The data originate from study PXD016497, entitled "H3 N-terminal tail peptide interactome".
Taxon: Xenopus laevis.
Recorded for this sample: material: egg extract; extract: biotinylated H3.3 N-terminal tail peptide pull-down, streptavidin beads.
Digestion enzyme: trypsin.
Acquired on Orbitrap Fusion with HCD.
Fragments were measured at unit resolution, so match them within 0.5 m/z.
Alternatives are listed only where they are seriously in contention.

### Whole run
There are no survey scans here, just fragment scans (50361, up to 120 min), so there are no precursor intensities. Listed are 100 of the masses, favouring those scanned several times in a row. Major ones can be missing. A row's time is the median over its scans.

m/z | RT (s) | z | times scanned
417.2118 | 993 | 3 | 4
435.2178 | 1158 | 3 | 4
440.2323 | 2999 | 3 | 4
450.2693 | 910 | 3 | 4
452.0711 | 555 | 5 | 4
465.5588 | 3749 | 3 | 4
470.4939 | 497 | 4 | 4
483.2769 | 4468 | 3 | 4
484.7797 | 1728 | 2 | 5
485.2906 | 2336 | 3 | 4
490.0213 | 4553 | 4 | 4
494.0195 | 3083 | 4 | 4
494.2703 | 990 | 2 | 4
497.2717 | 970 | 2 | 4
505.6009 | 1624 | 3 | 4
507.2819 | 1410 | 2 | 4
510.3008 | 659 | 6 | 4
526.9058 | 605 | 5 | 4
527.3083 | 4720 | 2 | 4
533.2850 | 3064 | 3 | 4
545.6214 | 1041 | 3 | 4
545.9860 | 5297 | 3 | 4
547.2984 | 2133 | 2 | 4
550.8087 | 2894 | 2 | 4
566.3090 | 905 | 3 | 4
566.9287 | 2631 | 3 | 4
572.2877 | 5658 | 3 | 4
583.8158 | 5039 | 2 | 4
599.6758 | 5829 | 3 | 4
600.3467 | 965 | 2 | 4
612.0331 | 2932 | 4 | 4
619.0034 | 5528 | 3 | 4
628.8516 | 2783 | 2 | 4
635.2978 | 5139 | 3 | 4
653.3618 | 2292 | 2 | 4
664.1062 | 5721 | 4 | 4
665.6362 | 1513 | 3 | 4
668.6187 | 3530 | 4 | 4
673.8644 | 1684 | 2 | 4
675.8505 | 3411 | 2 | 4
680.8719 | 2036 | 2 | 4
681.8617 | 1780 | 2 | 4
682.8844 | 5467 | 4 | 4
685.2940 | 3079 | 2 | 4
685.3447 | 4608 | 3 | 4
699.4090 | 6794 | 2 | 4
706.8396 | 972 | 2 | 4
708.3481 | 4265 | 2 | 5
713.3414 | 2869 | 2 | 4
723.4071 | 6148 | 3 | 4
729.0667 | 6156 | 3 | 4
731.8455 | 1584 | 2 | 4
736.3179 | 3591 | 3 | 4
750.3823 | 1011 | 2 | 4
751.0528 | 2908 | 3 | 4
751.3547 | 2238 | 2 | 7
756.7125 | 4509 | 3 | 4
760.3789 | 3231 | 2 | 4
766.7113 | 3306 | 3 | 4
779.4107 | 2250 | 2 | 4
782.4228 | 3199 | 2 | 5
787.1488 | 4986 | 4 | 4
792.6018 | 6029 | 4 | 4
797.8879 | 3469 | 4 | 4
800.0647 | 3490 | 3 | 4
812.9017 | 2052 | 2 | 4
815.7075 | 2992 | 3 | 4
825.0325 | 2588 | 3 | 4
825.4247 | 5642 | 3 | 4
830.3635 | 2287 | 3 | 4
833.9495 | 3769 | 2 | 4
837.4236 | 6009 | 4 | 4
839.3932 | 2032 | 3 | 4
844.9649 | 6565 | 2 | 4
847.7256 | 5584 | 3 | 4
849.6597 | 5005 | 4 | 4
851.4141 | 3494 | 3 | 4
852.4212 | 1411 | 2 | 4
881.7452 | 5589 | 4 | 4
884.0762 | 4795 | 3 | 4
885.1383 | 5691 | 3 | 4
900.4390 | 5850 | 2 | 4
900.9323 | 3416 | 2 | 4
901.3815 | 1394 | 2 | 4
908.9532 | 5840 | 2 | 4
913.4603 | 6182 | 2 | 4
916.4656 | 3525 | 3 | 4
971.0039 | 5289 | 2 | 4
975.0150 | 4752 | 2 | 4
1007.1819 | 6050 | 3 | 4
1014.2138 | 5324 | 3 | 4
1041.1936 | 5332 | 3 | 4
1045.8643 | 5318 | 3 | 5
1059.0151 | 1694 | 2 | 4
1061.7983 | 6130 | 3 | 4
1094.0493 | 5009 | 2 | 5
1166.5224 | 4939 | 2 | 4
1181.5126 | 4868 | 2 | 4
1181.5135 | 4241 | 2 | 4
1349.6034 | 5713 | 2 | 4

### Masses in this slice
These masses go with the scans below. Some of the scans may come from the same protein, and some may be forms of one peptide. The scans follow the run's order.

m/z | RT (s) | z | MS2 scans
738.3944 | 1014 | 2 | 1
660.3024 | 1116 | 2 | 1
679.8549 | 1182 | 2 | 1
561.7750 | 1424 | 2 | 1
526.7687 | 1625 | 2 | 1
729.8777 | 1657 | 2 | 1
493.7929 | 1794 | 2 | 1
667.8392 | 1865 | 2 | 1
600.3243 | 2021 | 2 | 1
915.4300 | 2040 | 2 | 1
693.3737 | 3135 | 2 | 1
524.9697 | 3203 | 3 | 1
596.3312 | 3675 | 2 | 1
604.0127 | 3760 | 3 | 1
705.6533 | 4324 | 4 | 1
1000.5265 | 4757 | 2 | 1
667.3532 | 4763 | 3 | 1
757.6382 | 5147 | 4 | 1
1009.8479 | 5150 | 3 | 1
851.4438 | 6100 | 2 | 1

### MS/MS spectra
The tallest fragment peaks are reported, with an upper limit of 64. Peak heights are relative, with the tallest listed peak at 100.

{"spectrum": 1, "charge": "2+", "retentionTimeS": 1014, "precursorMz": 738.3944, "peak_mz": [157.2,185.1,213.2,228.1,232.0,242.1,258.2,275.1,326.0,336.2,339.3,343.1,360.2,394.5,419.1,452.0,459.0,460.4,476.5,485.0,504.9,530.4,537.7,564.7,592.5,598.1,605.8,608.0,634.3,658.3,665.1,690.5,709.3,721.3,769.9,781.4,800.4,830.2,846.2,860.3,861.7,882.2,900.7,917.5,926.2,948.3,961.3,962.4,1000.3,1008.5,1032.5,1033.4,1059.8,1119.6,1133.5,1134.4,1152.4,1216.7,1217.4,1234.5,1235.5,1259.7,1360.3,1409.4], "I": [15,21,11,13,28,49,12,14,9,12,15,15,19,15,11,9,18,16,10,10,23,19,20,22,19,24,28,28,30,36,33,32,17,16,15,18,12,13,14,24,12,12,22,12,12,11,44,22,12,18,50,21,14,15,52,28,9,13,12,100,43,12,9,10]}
Fragment annotation:
* 232.0 = y2
* 242.1 = b2
* 343.1 = b3
* 360.2 = y3
* 658.3 = y6
* 800.4 = b8-18
* 860.3 = y8
* 961.3 = y9
* 962.4 = y9 isotope
* 1000.3 = b10-17
* 1032.5 = y10
* 1033.4 = y10 isotope
* 1133.5 = y11
* 1134.4 = y11 isotope
* 1234.5 = y12
* 1235.5 = y12 isotope
Peptide: IQTTATTTQAVQGR - high
Source protein: Neurobeachin (nbea.S, A0A8J0UKS8)

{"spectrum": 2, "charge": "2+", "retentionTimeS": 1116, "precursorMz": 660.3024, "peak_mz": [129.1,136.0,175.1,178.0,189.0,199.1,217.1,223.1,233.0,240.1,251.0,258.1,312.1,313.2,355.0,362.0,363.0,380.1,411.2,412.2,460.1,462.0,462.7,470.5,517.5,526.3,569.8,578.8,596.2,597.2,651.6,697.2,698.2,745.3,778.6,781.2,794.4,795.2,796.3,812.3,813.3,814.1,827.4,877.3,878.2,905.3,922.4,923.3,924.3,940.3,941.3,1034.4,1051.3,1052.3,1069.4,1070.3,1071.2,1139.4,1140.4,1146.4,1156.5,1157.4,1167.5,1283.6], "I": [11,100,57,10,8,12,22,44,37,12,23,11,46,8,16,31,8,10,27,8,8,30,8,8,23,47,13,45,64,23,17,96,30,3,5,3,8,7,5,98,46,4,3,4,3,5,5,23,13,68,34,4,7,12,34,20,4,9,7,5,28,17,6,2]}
Fragment annotation: nothing assigned
Peptide: none found

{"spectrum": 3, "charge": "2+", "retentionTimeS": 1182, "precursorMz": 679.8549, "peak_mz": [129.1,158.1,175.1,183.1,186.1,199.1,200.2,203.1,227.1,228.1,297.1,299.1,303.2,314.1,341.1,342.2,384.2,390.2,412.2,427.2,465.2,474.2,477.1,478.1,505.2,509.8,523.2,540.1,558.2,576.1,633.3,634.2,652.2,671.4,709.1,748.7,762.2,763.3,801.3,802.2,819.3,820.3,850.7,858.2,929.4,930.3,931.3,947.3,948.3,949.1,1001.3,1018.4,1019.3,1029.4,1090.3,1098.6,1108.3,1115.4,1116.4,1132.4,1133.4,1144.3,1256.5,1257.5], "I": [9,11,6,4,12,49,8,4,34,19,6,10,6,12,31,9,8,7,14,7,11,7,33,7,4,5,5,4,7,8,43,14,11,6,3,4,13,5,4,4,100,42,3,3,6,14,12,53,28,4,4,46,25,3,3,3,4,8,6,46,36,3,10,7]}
Fragment annotation:
* 175.1 = y1
* 199.1 = a2
* 227.1 = b2
* 303.2 = y2
* 341.1 = b3
* 384.2 = a4
* 390.2 = y3
* 412.2 = b4
* 465.2 = y9-18^2
* 474.2 = y9^2
* 477.1 = y4
* 478.1 = y4 isotope
* 509.8 = y10^2
* 523.2 = b5-17
* 540.1 = b5
* 558.2 = y5-18
* 576.1 = y5
* 633.3 = y6
* 634.2 = y6 isotope
* 762.2 = y7
* 763.3 = y7 isotope
* 801.3 = y8-18
* 819.3 = y8
* 820.3 = y8 isotope
* 929.4 = y9-18
* 930.3 = y9-17
* 947.3 = y9
* 948.3 = y9 isotope
* 1001.3 = y10-17
* 1018.4 = y10
* 1019.3 = y10 isotope
* 1115.4 = y11-17
* 1116.4 = y11-17 isotope
* 1132.4 = y11
* 1133.4 = y11 isotope
Peptide: LLNAQGEGVSSQR - high
Source protein: Protein transport protein Sec31A (XELAEV_18037117mg, A0A974CBZ2)

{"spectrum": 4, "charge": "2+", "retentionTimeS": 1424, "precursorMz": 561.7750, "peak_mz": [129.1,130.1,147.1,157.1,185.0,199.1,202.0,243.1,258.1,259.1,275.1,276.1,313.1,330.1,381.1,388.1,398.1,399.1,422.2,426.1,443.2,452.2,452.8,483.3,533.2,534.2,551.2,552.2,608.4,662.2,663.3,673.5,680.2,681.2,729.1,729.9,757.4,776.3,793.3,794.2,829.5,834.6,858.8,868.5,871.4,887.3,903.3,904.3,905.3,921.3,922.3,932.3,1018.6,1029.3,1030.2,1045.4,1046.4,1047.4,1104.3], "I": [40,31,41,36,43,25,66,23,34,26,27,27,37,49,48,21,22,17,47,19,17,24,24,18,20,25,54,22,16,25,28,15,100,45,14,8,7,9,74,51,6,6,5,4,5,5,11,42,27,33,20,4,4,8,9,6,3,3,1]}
Fragment annotation:
* 129.1 = y1-18
* 147.1 = y1
* 185.0 = b2-17
* 202.0 = b2
* 258.1 = y2-17
* 275.1 = y2
* 313.1 = b3-17
* 330.1 = b3
* 388.1 = y6-18^2
* 422.2 = y3
* 426.1 = b4-17
* 443.2 = b4
* 452.2 = y7-18^2
* 533.2 = y4-18
* 534.2 = y4-17
* 551.2 = y4
* 552.2 = y4 isotope
* 662.2 = y5-18
* 663.3 = y5-17
* 680.2 = y5
* 681.2 = y5 isotope
* 776.3 = y6-17
* 793.3 = y6
* 921.3 = y7
* 922.3 = y7 isotope
Peptide: SNQLEEFQK - high
Source protein: Isoleucine--tRNA ligase, cytoplasmic (iars1.S, Q6P284)

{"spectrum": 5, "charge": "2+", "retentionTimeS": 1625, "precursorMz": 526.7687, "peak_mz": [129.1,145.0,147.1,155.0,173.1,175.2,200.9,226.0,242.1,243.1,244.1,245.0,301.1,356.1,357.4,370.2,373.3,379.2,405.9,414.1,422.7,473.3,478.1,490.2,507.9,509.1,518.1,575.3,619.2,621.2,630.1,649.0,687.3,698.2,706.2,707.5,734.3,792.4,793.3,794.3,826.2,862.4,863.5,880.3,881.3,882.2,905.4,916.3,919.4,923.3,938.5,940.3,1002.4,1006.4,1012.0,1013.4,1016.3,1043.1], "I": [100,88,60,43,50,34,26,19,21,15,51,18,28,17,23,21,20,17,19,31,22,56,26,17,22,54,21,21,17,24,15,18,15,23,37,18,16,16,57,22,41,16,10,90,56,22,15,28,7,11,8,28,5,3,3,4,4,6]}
Fragment annotation:
* 129.1 = y1-18
* 145.0 = a2
* 147.1 = y1
* 155.0 = b2-18
* 173.1 = b2
* 242.1 = b3-18 or y2-18
* 356.1 = y3-17
* 373.3 = y3
* 619.2 = y5
* 706.2 = y6
* 793.3 = y7
* 794.3 = y7 isotope
* 862.4 = y8-18
* 863.5 = y8-18 isotope
* 880.3 = y8
* 881.3 = y8 isotope
Peptide: ATSSSDMLLK - high
Source protein: Pre-mRNA-splicing factor RBM22 (rbm22, Q7ZXB5)

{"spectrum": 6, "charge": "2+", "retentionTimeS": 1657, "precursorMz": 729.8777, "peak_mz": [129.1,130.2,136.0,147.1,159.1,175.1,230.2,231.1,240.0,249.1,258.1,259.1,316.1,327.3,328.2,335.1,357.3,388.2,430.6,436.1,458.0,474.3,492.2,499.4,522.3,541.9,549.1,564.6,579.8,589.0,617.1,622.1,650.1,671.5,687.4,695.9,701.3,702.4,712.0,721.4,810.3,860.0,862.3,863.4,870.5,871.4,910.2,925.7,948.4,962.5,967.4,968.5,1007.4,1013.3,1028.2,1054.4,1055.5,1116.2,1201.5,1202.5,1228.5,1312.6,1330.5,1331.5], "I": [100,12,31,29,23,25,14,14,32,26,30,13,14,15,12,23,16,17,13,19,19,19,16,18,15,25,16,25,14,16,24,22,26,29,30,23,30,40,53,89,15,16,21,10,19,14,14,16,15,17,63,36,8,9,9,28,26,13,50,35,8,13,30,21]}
Fragment annotation:
* 136.0 = imm. Y
* 147.1 = y1
* 231.1 = y2-17
* 240.0 = b2-18
* 258.1 = b2
* 335.1 = y3
* 388.2 = b3-17
* 436.1 = y4
* 492.2 = b4
* 549.1 = y5
* 650.1 = y6
* 870.5 = y8
* 910.2 = b8
* 967.4 = y9
* 968.5 = y9 isotope
* 1054.4 = y10
* 1201.5 = y11
* 1202.5 = y11 isotope
* 1312.6 = b12
* 1330.5 = y12
* 1331.5 = y12 isotope
Peptide: KEFSPYGTITSTK - high
Source protein: Embryonic polyadenylate-binding protein B (epabp-b, Q6GR16)

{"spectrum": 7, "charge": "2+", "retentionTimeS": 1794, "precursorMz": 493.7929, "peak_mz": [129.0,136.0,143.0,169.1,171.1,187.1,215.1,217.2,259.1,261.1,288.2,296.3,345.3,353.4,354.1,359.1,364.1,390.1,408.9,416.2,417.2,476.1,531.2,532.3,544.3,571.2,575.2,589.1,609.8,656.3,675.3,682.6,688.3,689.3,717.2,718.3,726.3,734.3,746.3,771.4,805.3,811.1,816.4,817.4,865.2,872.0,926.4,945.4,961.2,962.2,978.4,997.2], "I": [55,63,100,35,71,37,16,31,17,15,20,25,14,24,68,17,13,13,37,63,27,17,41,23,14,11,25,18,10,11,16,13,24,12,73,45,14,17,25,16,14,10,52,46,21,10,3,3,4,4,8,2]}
Fragment annotation:
* 129.0 = y1-18
* 143.0 = a2
* 171.1 = b2
* 359.1 = y5^2
* 408.9 = y6^2
* 416.2 = y3
* 531.2 = y4
* 571.2 = b5
* 656.3 = a6
* 717.2 = y5
* 816.4 = y6
Peptide: AVVWDLRK - medium
Source protein: Protein transport protein Sec31A (XELAEV_18037117mg, A0A974CBZ2), if the peptide is right

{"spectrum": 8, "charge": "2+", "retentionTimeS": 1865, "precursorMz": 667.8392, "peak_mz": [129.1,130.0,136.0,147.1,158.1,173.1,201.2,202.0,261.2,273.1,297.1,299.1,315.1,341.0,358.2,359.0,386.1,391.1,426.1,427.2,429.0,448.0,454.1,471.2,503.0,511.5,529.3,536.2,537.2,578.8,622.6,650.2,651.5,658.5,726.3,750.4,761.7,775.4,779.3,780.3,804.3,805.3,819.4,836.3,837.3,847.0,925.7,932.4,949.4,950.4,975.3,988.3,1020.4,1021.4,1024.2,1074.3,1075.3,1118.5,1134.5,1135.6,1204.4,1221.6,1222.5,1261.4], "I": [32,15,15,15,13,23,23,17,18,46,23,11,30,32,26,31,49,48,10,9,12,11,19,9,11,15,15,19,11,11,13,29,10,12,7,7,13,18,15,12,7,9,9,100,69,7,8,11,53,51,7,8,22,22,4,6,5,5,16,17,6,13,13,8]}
Fragment annotation:
* 129.1 = y1-18
* 147.1 = y1
* 173.1 = a2
* 201.2 = b2
* 261.2 = y2
* 297.1 = b3-18
* 315.1 = b3
* 358.2 = a4
* 386.1 = b4
* 471.2 = a5
* 536.2 = y4
* 650.2 = y5
* 779.3 = y6
* 836.3 = y7
* 837.3 = y7 isotope
* 932.4 = y8-17
* 949.4 = y8
* 1020.4 = y9
* 1074.3 = b10
* 1075.3 = b10 isotope
* 1134.5 = y10
* 1204.4 = y11-17
* 1221.6 = y11
Peptide: ISNALGENFQNK - high
Source protein: Protein transport protein Sec31A (XELAEV_18037117mg, A0A974CBZ2)

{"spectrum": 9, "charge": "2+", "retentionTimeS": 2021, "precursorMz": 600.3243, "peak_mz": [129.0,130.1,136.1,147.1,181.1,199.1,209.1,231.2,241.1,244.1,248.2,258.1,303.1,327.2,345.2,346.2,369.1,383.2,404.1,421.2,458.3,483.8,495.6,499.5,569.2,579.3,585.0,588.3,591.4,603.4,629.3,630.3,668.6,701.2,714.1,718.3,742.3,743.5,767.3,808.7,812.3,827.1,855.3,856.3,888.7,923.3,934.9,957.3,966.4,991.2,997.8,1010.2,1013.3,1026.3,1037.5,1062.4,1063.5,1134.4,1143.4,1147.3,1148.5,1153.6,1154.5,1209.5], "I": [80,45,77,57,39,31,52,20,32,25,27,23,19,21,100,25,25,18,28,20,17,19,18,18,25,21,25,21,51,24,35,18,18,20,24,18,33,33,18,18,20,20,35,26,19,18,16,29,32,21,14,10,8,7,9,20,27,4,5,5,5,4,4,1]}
Fragment annotation:
* 129.0 = y1-18
* 147.1 = y1
* 181.1 = a2
* 209.1 = b2
* 231.2 = y2-17
* 248.2 = y2
* 327.2 = y3-18
* 345.2 = y3
* 458.3 = y4
* 591.4 = parent-18^2
* 629.3 = b6
* 630.3 = b6 isotope
* 742.3 = b7
* 855.3 = b8
Peptide: HAGSEFLLPTK - high
Source protein: Centrosomal protein of 44 kDa (cep44, A2RVA7)

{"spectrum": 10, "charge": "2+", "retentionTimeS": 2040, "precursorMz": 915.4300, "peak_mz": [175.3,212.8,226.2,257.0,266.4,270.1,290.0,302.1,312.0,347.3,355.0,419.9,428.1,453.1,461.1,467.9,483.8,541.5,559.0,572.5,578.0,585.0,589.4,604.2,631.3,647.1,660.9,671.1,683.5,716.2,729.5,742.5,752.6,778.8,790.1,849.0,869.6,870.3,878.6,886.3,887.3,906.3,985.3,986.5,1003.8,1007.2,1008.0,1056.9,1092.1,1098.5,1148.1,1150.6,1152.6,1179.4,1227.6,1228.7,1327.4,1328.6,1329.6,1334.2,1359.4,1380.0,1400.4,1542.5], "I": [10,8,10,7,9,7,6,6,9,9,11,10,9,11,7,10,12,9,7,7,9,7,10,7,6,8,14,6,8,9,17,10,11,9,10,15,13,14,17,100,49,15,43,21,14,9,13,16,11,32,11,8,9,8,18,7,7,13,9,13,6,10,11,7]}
Fragment annotation:
* 355.0 = b4-18
* 729.5 = y13^2
* 886.3 = y8
* 887.3 = y8 isotope
* 906.3 = parent-18^2
* 985.3 = y9
* 986.5 = y9 isotope
* 1098.5 = y10
* 1227.6 = y11
* 1228.7 = y11 isotope
* 1328.6 = y12
* 1329.6 = y12 isotope
Peptide: AATEETELVPENENGAR - fairly high
Source protein: Elongation factor-like 1 (XELAEV_18018281mg, A0A974DCN9)

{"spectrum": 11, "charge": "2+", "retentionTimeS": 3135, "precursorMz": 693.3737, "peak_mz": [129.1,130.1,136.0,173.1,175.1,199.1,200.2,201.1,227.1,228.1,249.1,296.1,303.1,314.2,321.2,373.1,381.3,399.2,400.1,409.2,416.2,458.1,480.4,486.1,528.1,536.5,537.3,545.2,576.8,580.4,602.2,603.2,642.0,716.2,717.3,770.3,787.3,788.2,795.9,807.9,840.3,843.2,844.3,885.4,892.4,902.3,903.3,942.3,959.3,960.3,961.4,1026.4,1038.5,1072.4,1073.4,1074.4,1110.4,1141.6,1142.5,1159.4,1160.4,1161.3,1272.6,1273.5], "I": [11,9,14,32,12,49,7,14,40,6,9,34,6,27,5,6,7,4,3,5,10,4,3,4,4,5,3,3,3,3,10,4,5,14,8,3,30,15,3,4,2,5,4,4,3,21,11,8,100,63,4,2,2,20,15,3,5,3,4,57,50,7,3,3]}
Fragment annotation:
* 175.1 = y1
* 199.1 = a2
* 227.1 = b2
* 296.1 = b3-18
* 303.1 = y2
* 314.2 = b3
* 409.2 = b4-18
* 416.2 = y3
* 528.1 = y4-17
* 545.2 = y4
* 602.2 = y5
* 603.2 = y5 isotope
* 716.2 = y6
* 717.3 = y6 isotope
* 770.3 = y7-17
* 787.3 = y7
* 788.2 = y7 isotope
* 885.4 = y8-17
* 902.3 = y8
* 903.3 = y8 isotope
* 959.3 = y9
* 960.3 = y9 isotope
* 1072.4 = y10
* 1073.4 = y10 isotope
* 1141.6 = y11-18
* 1142.5 = y11-17
* 1159.4 = y11
* 1160.4 = y11 isotope
* 1272.6 = y12
* 1273.5 = y12 isotope
Peptide: LLSIGDANGEIQR - high
Source protein: Histone-arginine methyltransferase CARM1 (carm1, Q5XK84)

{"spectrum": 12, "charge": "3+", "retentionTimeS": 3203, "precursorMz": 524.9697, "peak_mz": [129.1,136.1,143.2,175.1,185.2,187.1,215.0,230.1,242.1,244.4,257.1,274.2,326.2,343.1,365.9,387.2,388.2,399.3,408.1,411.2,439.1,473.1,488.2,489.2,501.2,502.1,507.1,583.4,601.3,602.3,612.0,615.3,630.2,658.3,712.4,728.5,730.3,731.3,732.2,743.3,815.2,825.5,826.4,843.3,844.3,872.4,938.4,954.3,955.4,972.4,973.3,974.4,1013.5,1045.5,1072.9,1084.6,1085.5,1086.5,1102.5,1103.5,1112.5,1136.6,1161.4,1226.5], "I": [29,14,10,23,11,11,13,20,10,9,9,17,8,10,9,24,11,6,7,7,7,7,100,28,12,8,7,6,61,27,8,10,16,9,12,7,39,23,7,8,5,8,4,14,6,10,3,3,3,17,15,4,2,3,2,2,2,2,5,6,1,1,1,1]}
Fragment annotation:
* 175.1 = y1
* 230.1 = b2
* 257.1 = y2-17
* 274.2 = y2
* 326.2 = b3-17
* 343.1 = b3
* 365.9 = b7^2 or y6^2
* 387.2 = y3
* 488.2 = y4
* 489.2 = y4 isotope
* 583.4 = y5-18
* 601.3 = y5
* 602.3 = y5 isotope
* 615.3 = b6
* 712.4 = y6-18
* 730.3 = y6 or b7
* 843.3 = b8 or y7
* 972.4 = b9
* 1045.5 = y9
* 1085.5 = b10
* 1102.5 = y10
Peptide: TQLKGSDLEITLVR - high
Source protein: Isoleucine--tRNA ligase, cytoplasmic (iars1.S, Q6P284)

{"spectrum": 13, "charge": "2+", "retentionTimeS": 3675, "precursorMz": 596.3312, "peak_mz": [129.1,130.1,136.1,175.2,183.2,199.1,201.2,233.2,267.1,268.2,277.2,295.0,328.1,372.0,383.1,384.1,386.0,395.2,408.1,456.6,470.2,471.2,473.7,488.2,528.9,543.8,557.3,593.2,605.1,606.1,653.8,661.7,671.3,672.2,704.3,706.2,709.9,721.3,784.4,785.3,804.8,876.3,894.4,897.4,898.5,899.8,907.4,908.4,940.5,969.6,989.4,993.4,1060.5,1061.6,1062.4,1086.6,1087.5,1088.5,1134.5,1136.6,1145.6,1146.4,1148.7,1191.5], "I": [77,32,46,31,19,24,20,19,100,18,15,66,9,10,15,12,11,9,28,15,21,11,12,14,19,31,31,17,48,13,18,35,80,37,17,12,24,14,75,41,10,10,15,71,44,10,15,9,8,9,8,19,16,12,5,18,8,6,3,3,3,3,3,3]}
Fragment annotation:
* 136.1 = imm. Y
* 175.2 = y1
* 267.1 = a2
* 277.2 = b2-18
* 295.0 = b2
* 408.1 = b3
* 470.2 = y4
* 557.3 = y5
* 671.3 = y6
* 672.2 = y6 isotope
* 704.3 = b6-18
* 784.4 = y7
* 785.3 = y7 isotope
* 897.4 = y8
* 898.5 = y8 isotope
* 1060.5 = y9
* 1061.6 = y9 isotope
Peptide: MYLINSPVVR - high
Source protein: a variant or close relative of Isoleucine--tRNA ligase, cytoplasmic (iars1.S, Q6P284)

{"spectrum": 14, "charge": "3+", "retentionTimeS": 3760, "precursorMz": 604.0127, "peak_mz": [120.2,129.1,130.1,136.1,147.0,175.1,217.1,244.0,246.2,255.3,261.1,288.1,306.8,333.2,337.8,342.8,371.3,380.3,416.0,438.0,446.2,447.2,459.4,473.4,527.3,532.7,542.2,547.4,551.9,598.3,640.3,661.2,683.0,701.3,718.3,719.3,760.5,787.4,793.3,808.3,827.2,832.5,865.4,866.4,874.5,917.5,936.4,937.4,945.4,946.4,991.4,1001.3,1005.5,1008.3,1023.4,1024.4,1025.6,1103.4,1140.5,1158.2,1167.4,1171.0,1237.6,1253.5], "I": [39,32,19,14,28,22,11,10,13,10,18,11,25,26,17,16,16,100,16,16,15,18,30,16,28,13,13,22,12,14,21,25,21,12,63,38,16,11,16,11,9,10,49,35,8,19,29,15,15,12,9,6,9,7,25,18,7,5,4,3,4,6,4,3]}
Fragment annotation:
* 120.2 = imm. F
* 129.1 = a1 or y1-18
* 147.0 = y1
* 333.2 = y3
* 446.2 = y4
* 473.4 = b8^2
* 527.3 = b4
* 551.9 = y15^3
* 598.3 = parent-18^3
* 640.3 = b5
* 661.2 = y6
* 683.0 = b12^2
* 701.3 = y7-17
* 718.3 = y7
* 719.3 = y7 isotope
* 787.4 = b6
* 832.5 = b15^2
* 865.4 = y8
* 866.4 = y8 isotope
* 874.5 = b7
* 936.4 = y9
* 937.4 = y9 isotope
* 945.4 = b8
* 1005.5 = y10-18
* 1023.4 = y10
* 1024.4 = y10 isotope
Peptide: RLKEIFSAFGNTLSVK - high
Source protein: Embryonic polyadenylate-binding protein B (epabp-b, Q6GR16)

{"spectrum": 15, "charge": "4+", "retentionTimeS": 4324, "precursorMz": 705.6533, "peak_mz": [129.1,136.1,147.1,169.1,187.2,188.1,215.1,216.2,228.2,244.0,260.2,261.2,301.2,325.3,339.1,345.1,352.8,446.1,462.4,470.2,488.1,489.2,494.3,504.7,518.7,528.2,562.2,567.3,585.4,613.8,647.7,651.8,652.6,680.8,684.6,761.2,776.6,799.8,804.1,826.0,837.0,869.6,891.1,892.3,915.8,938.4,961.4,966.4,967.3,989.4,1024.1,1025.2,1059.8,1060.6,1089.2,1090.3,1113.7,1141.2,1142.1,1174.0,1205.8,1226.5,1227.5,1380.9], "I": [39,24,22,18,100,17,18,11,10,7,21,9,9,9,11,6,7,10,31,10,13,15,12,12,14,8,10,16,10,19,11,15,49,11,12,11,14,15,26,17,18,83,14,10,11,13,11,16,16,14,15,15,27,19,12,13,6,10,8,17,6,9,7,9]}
Fragment annotation:
* 129.1 = y1-18
* 136.1 = imm. Y
* 147.1 = y1
* 187.2 = a2
* 215.1 = b2
* 260.2 = y2
* 446.1 = y4
* 585.4 = b10^2
* 613.8 = y11^2
* 761.2 = y20^3
* 776.6 = y14^2
* 804.1 = y21^3
* 826.0 = y15^2
* 837.0 = y22^3
* 869.6 = y23^3
* 961.4 = y9
* 1059.8 = y19^2
* 1141.2 = y20^2
* 1226.5 = y11
* 1227.5 = y11 isotope
Peptide: TLPVKYPLKEVIVIHQDSEALADIK - high
Source protein: Isoleucine--tRNA ligase, cytoplasmic (iars1.S, Q6P284)

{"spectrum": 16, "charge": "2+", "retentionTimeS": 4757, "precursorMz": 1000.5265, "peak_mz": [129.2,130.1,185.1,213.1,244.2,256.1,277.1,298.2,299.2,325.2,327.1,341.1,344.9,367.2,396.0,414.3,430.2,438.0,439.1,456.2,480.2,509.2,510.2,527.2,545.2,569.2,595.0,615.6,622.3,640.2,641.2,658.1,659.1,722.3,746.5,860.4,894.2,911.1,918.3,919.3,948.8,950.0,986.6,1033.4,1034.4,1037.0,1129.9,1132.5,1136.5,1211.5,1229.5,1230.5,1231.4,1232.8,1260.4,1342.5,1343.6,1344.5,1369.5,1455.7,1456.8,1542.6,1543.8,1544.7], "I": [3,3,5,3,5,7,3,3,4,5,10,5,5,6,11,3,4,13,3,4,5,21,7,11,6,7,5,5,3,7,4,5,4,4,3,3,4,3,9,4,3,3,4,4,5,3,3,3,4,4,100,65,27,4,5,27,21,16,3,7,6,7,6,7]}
Fragment annotation:
* 185.1 = b2
* 256.1 = b3
* 299.2 = a4
* 327.1 = b4
* 430.2 = a5
* 456.2 = y4-17
* 527.2 = b6-18
* 545.2 = b6
* 640.2 = b7-18
* 658.1 = b7
* 918.3 = y8
* 919.3 = y8 isotope
* 1033.4 = y9
* 1132.5 = y10
* 1211.5 = y11-18
* 1229.5 = y11
* 1230.5 = y11 isotope
* 1342.5 = y12
* 1343.6 = y12 isotope
* 1455.7 = y13
* 1456.8 = y13 isotope
* 1542.6 = y14
* 1543.8 = y14 isotope
Peptide: LAAAMSILPVDSQETAVQR - high
Source protein: Protein transport protein Sec31A (XELAEV_18037117mg, A0A974CBZ2)

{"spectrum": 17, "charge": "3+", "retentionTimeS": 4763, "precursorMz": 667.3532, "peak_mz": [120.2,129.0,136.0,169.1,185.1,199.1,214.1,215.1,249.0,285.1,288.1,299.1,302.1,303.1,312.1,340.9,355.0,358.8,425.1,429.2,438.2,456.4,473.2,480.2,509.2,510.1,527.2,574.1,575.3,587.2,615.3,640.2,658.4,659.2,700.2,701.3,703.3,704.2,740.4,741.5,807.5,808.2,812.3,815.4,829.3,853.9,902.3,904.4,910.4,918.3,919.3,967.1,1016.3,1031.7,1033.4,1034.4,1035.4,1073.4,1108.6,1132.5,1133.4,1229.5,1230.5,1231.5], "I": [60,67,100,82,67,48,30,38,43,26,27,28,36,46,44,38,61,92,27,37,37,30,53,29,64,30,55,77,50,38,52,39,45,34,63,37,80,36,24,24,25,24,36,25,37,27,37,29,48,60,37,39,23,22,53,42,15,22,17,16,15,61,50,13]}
Same neutral mass as scan 16, in a different charge state and at about the same time. The peaks in common include that scan's b2, b7, y8, y9, y10 and y11.
Fragment annotation:
* 185.1 = b2
* 285.1 = y2-18
* 299.1 = a4
* 303.1 = y2
* 473.2 = y4
* 527.2 = b6-18
* 574.1 = y5
* 615.3 = y11^2
* 658.4 = b7
* 703.3 = y6
* 704.2 = y6 isotope
* 904.4 = b18-18^2
* 918.3 = y8
* 919.3 = y8 isotope
* 1033.4 = y9
* 1034.4 = y9 isotope
* 1132.5 = y10
* 1229.5 = y11
* 1230.5 = y11 isotope
Peptide: LAAAMSILPVDSQETAVQR - high
Source protein: Protein transport protein Sec31A (XELAEV_18037117mg, A0A974CBZ2)

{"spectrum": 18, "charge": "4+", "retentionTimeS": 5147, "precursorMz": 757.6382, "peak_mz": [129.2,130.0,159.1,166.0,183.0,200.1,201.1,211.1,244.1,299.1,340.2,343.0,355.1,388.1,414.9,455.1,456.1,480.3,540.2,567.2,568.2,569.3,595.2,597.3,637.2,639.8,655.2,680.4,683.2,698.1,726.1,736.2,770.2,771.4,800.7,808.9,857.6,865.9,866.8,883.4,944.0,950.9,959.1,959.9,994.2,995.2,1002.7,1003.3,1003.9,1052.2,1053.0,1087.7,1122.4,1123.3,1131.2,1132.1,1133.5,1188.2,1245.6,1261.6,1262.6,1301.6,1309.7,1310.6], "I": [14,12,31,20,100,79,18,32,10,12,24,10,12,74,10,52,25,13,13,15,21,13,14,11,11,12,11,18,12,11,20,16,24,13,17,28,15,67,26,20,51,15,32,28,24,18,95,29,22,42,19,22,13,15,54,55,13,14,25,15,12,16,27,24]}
Fragment annotation:
* 159.1 = imm. W
* 183.0 = b2-17
* 200.1 = b2
* 388.1 = y4
* 637.2 = b6-17
* 639.8 = y17^3
* 683.2 = y7
* 770.2 = y8
* 771.4 = y8 isotope
* 808.9 = y15^2
* 865.9 = y16^2
* 883.4 = y9
* 959.1 = y17^2
* 1002.7 = y18^2
* 1052.2 = y19^2
* 1087.7 = y20^2
* 1131.2 = y21^2
* 1133.5 = y11
* 1245.6 = y23^2
* 1261.6 = y12
* 1262.6 = y12 isotope
* 1309.7 = y24^2
Peptide: AQPIEDISAVSWNQQVQHILSSAHPSGK - high
Source protein: Protein transport protein Sec31A (XELAEV_18037117mg, A0A974CBZ2)

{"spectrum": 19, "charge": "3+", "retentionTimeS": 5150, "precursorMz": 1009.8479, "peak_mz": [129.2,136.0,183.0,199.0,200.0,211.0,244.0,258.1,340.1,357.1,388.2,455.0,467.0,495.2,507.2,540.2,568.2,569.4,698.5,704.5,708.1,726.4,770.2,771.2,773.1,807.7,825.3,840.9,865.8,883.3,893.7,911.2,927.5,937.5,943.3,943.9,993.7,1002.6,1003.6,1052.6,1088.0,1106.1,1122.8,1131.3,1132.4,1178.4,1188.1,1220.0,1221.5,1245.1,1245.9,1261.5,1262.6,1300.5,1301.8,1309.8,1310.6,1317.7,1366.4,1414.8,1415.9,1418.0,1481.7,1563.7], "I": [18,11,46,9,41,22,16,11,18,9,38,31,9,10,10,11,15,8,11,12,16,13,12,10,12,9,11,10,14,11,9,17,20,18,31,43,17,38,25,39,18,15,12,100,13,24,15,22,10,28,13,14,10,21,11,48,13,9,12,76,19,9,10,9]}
Same neutral mass as scan 18, in a different charge state and at about the same time. The peaks in common include that scan's y9, y12, y16^2, y18^2, y20^2, y21^2, y23^2 and y24^2.
Fragment annotation:
* 183.0 = b2-17
* 200.0 = b2
* 388.2 = y4
* 507.2 = y5-18
* 770.2 = y8 or b14^2
* 865.8 = y16^2
* 883.3 = y9
* 911.2 = y25^3
* 943.9 = y26^3
* 993.7 = y18-18^2
* 1002.6 = y18^2
* 1088.0 = y20^2
* 1131.3 = y21^2
* 1188.1 = y22^2
* 1245.1 = y23^2
* 1261.5 = y12
* 1262.6 = y12 isotope
* 1309.8 = y24^2
* 1366.4 = y25^2
* 1414.8 = y26^2
Peptide: AQPIEDISAVSWNQQVQHILSSAHPSGK - fairly high
Source protein: Protein transport protein Sec31A (XELAEV_18037117mg, A0A974CBZ2)

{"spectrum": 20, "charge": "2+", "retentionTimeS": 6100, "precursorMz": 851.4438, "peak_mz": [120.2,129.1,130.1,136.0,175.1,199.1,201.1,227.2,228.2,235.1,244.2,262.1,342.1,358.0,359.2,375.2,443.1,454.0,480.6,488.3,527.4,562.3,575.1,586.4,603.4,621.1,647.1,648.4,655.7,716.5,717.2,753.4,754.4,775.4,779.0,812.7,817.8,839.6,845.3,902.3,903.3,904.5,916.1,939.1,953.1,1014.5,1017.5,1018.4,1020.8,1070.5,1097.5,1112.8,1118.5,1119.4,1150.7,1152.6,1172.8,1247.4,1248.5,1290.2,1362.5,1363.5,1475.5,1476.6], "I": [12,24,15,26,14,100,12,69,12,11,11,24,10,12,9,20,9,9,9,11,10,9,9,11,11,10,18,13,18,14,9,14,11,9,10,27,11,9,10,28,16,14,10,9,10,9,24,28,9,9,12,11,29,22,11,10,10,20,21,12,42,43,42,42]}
Fragment annotation:
* 175.1 = y1
* 199.1 = a2
* 227.2 = b2
* 262.1 = y2
* 358.0 = y3-17
* 375.2 = y3
* 488.3 = y4
* 716.5 = y6
* 902.3 = y7
* 903.3 = y7 isotope
* 1017.5 = y8
* 1118.5 = y9
* 1119.4 = y9 isotope
* 1247.4 = y10
* 1362.5 = y11
* 1363.5 = y11 isotope
* 1475.5 = y12
* 1476.6 = y12 isotope
Peptide: IIIDETDWNNLLSR - high
Source protein: Centrosomal protein of 44 kDa (cep44, A2RVA7)

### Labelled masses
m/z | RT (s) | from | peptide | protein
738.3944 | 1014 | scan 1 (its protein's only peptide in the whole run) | IQTTATTTQAVQGR | nbea.S (rests on one peptide)
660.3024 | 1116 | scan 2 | unassigned | -
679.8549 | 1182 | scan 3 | LLNAQGEGVSSQR | Protein transport protein Sec31A (A0A974CBZ2)
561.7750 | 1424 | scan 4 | SNQLEEFQK | iars1.S
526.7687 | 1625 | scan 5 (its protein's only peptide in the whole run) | ATSSSDMLLK | rbm22 (rests on one peptide)
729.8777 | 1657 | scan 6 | KEFSPYGTITSTK | epabp-b
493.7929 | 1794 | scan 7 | AVVWDLRK (uncertain) | Protein transport protein Sec31A (A0A974CBZ2), if the peptide is right
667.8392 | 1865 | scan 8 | ISNALGENFQNK | Protein transport protein Sec31A (A0A974CBZ2)
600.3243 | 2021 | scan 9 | HAGSEFLLPTK | cep44
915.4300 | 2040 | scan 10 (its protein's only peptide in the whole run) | AATEETELVPENENGAR | Elongation factor-like 1 (A0A974DCN9) (rests on one peptide)
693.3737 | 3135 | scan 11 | LLSIGDANGEIQR | carm1
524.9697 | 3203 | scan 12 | TQLKGSDLEITLVR | iars1.S
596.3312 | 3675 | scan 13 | MYLINSPVVR | a variant or close relative of iars1.S
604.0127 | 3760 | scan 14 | RLKEIFSAFGNTLSVK | epabp-b
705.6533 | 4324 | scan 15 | TLPVKYPLKEVIVIHQDSEALADIK | iars1.S
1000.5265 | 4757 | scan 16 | LAAAMSILPVDSQETAVQR | Protein transport protein Sec31A (A0A974CBZ2)
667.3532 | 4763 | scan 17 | LAAAMSILPVDSQETAVQR | Protein transport protein Sec31A (A0A974CBZ2)
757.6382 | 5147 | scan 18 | AQPIEDISAVSWNQQVQHILSSAHPSGK | Protein transport protein Sec31A (A0A974CBZ2)
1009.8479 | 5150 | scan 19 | AQPIEDISAVSWNQQVQHILSSAHPSGK | Protein transport protein Sec31A (A0A974CBZ2)
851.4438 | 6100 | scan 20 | IIIDETDWNNLLSR | cep44

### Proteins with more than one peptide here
- Scans 3, 8, 16, 17, 18 and 19: 4 peptides of Protein transport protein Sec31A (XELAEV_18037117mg, A0A974CBZ2). These scans cover residues 164-191, 501-512, 762-780 and 785-797 of its 1213 residues. Scan 7 may belong here too.
- Scans 4, 12, 13 and 15: 4 peptides of Isoleucine--tRNA ligase, cytoplasmic (iars1.S, Q6P284) or of its close relatives.
- Scans 6 and 14: 2 peptides of Embryonic polyadenylate-binding protein B (epabp-b, Q6GR16). These scans cover residues 206-221 and 312-324 of its 629 residues.
- Scans 9 and 20: 2 peptides of Centrosomal protein of 44 kDa (cep44, A2RVA7). These scans cover residues 170-180 and 260-273 of its 384 residues.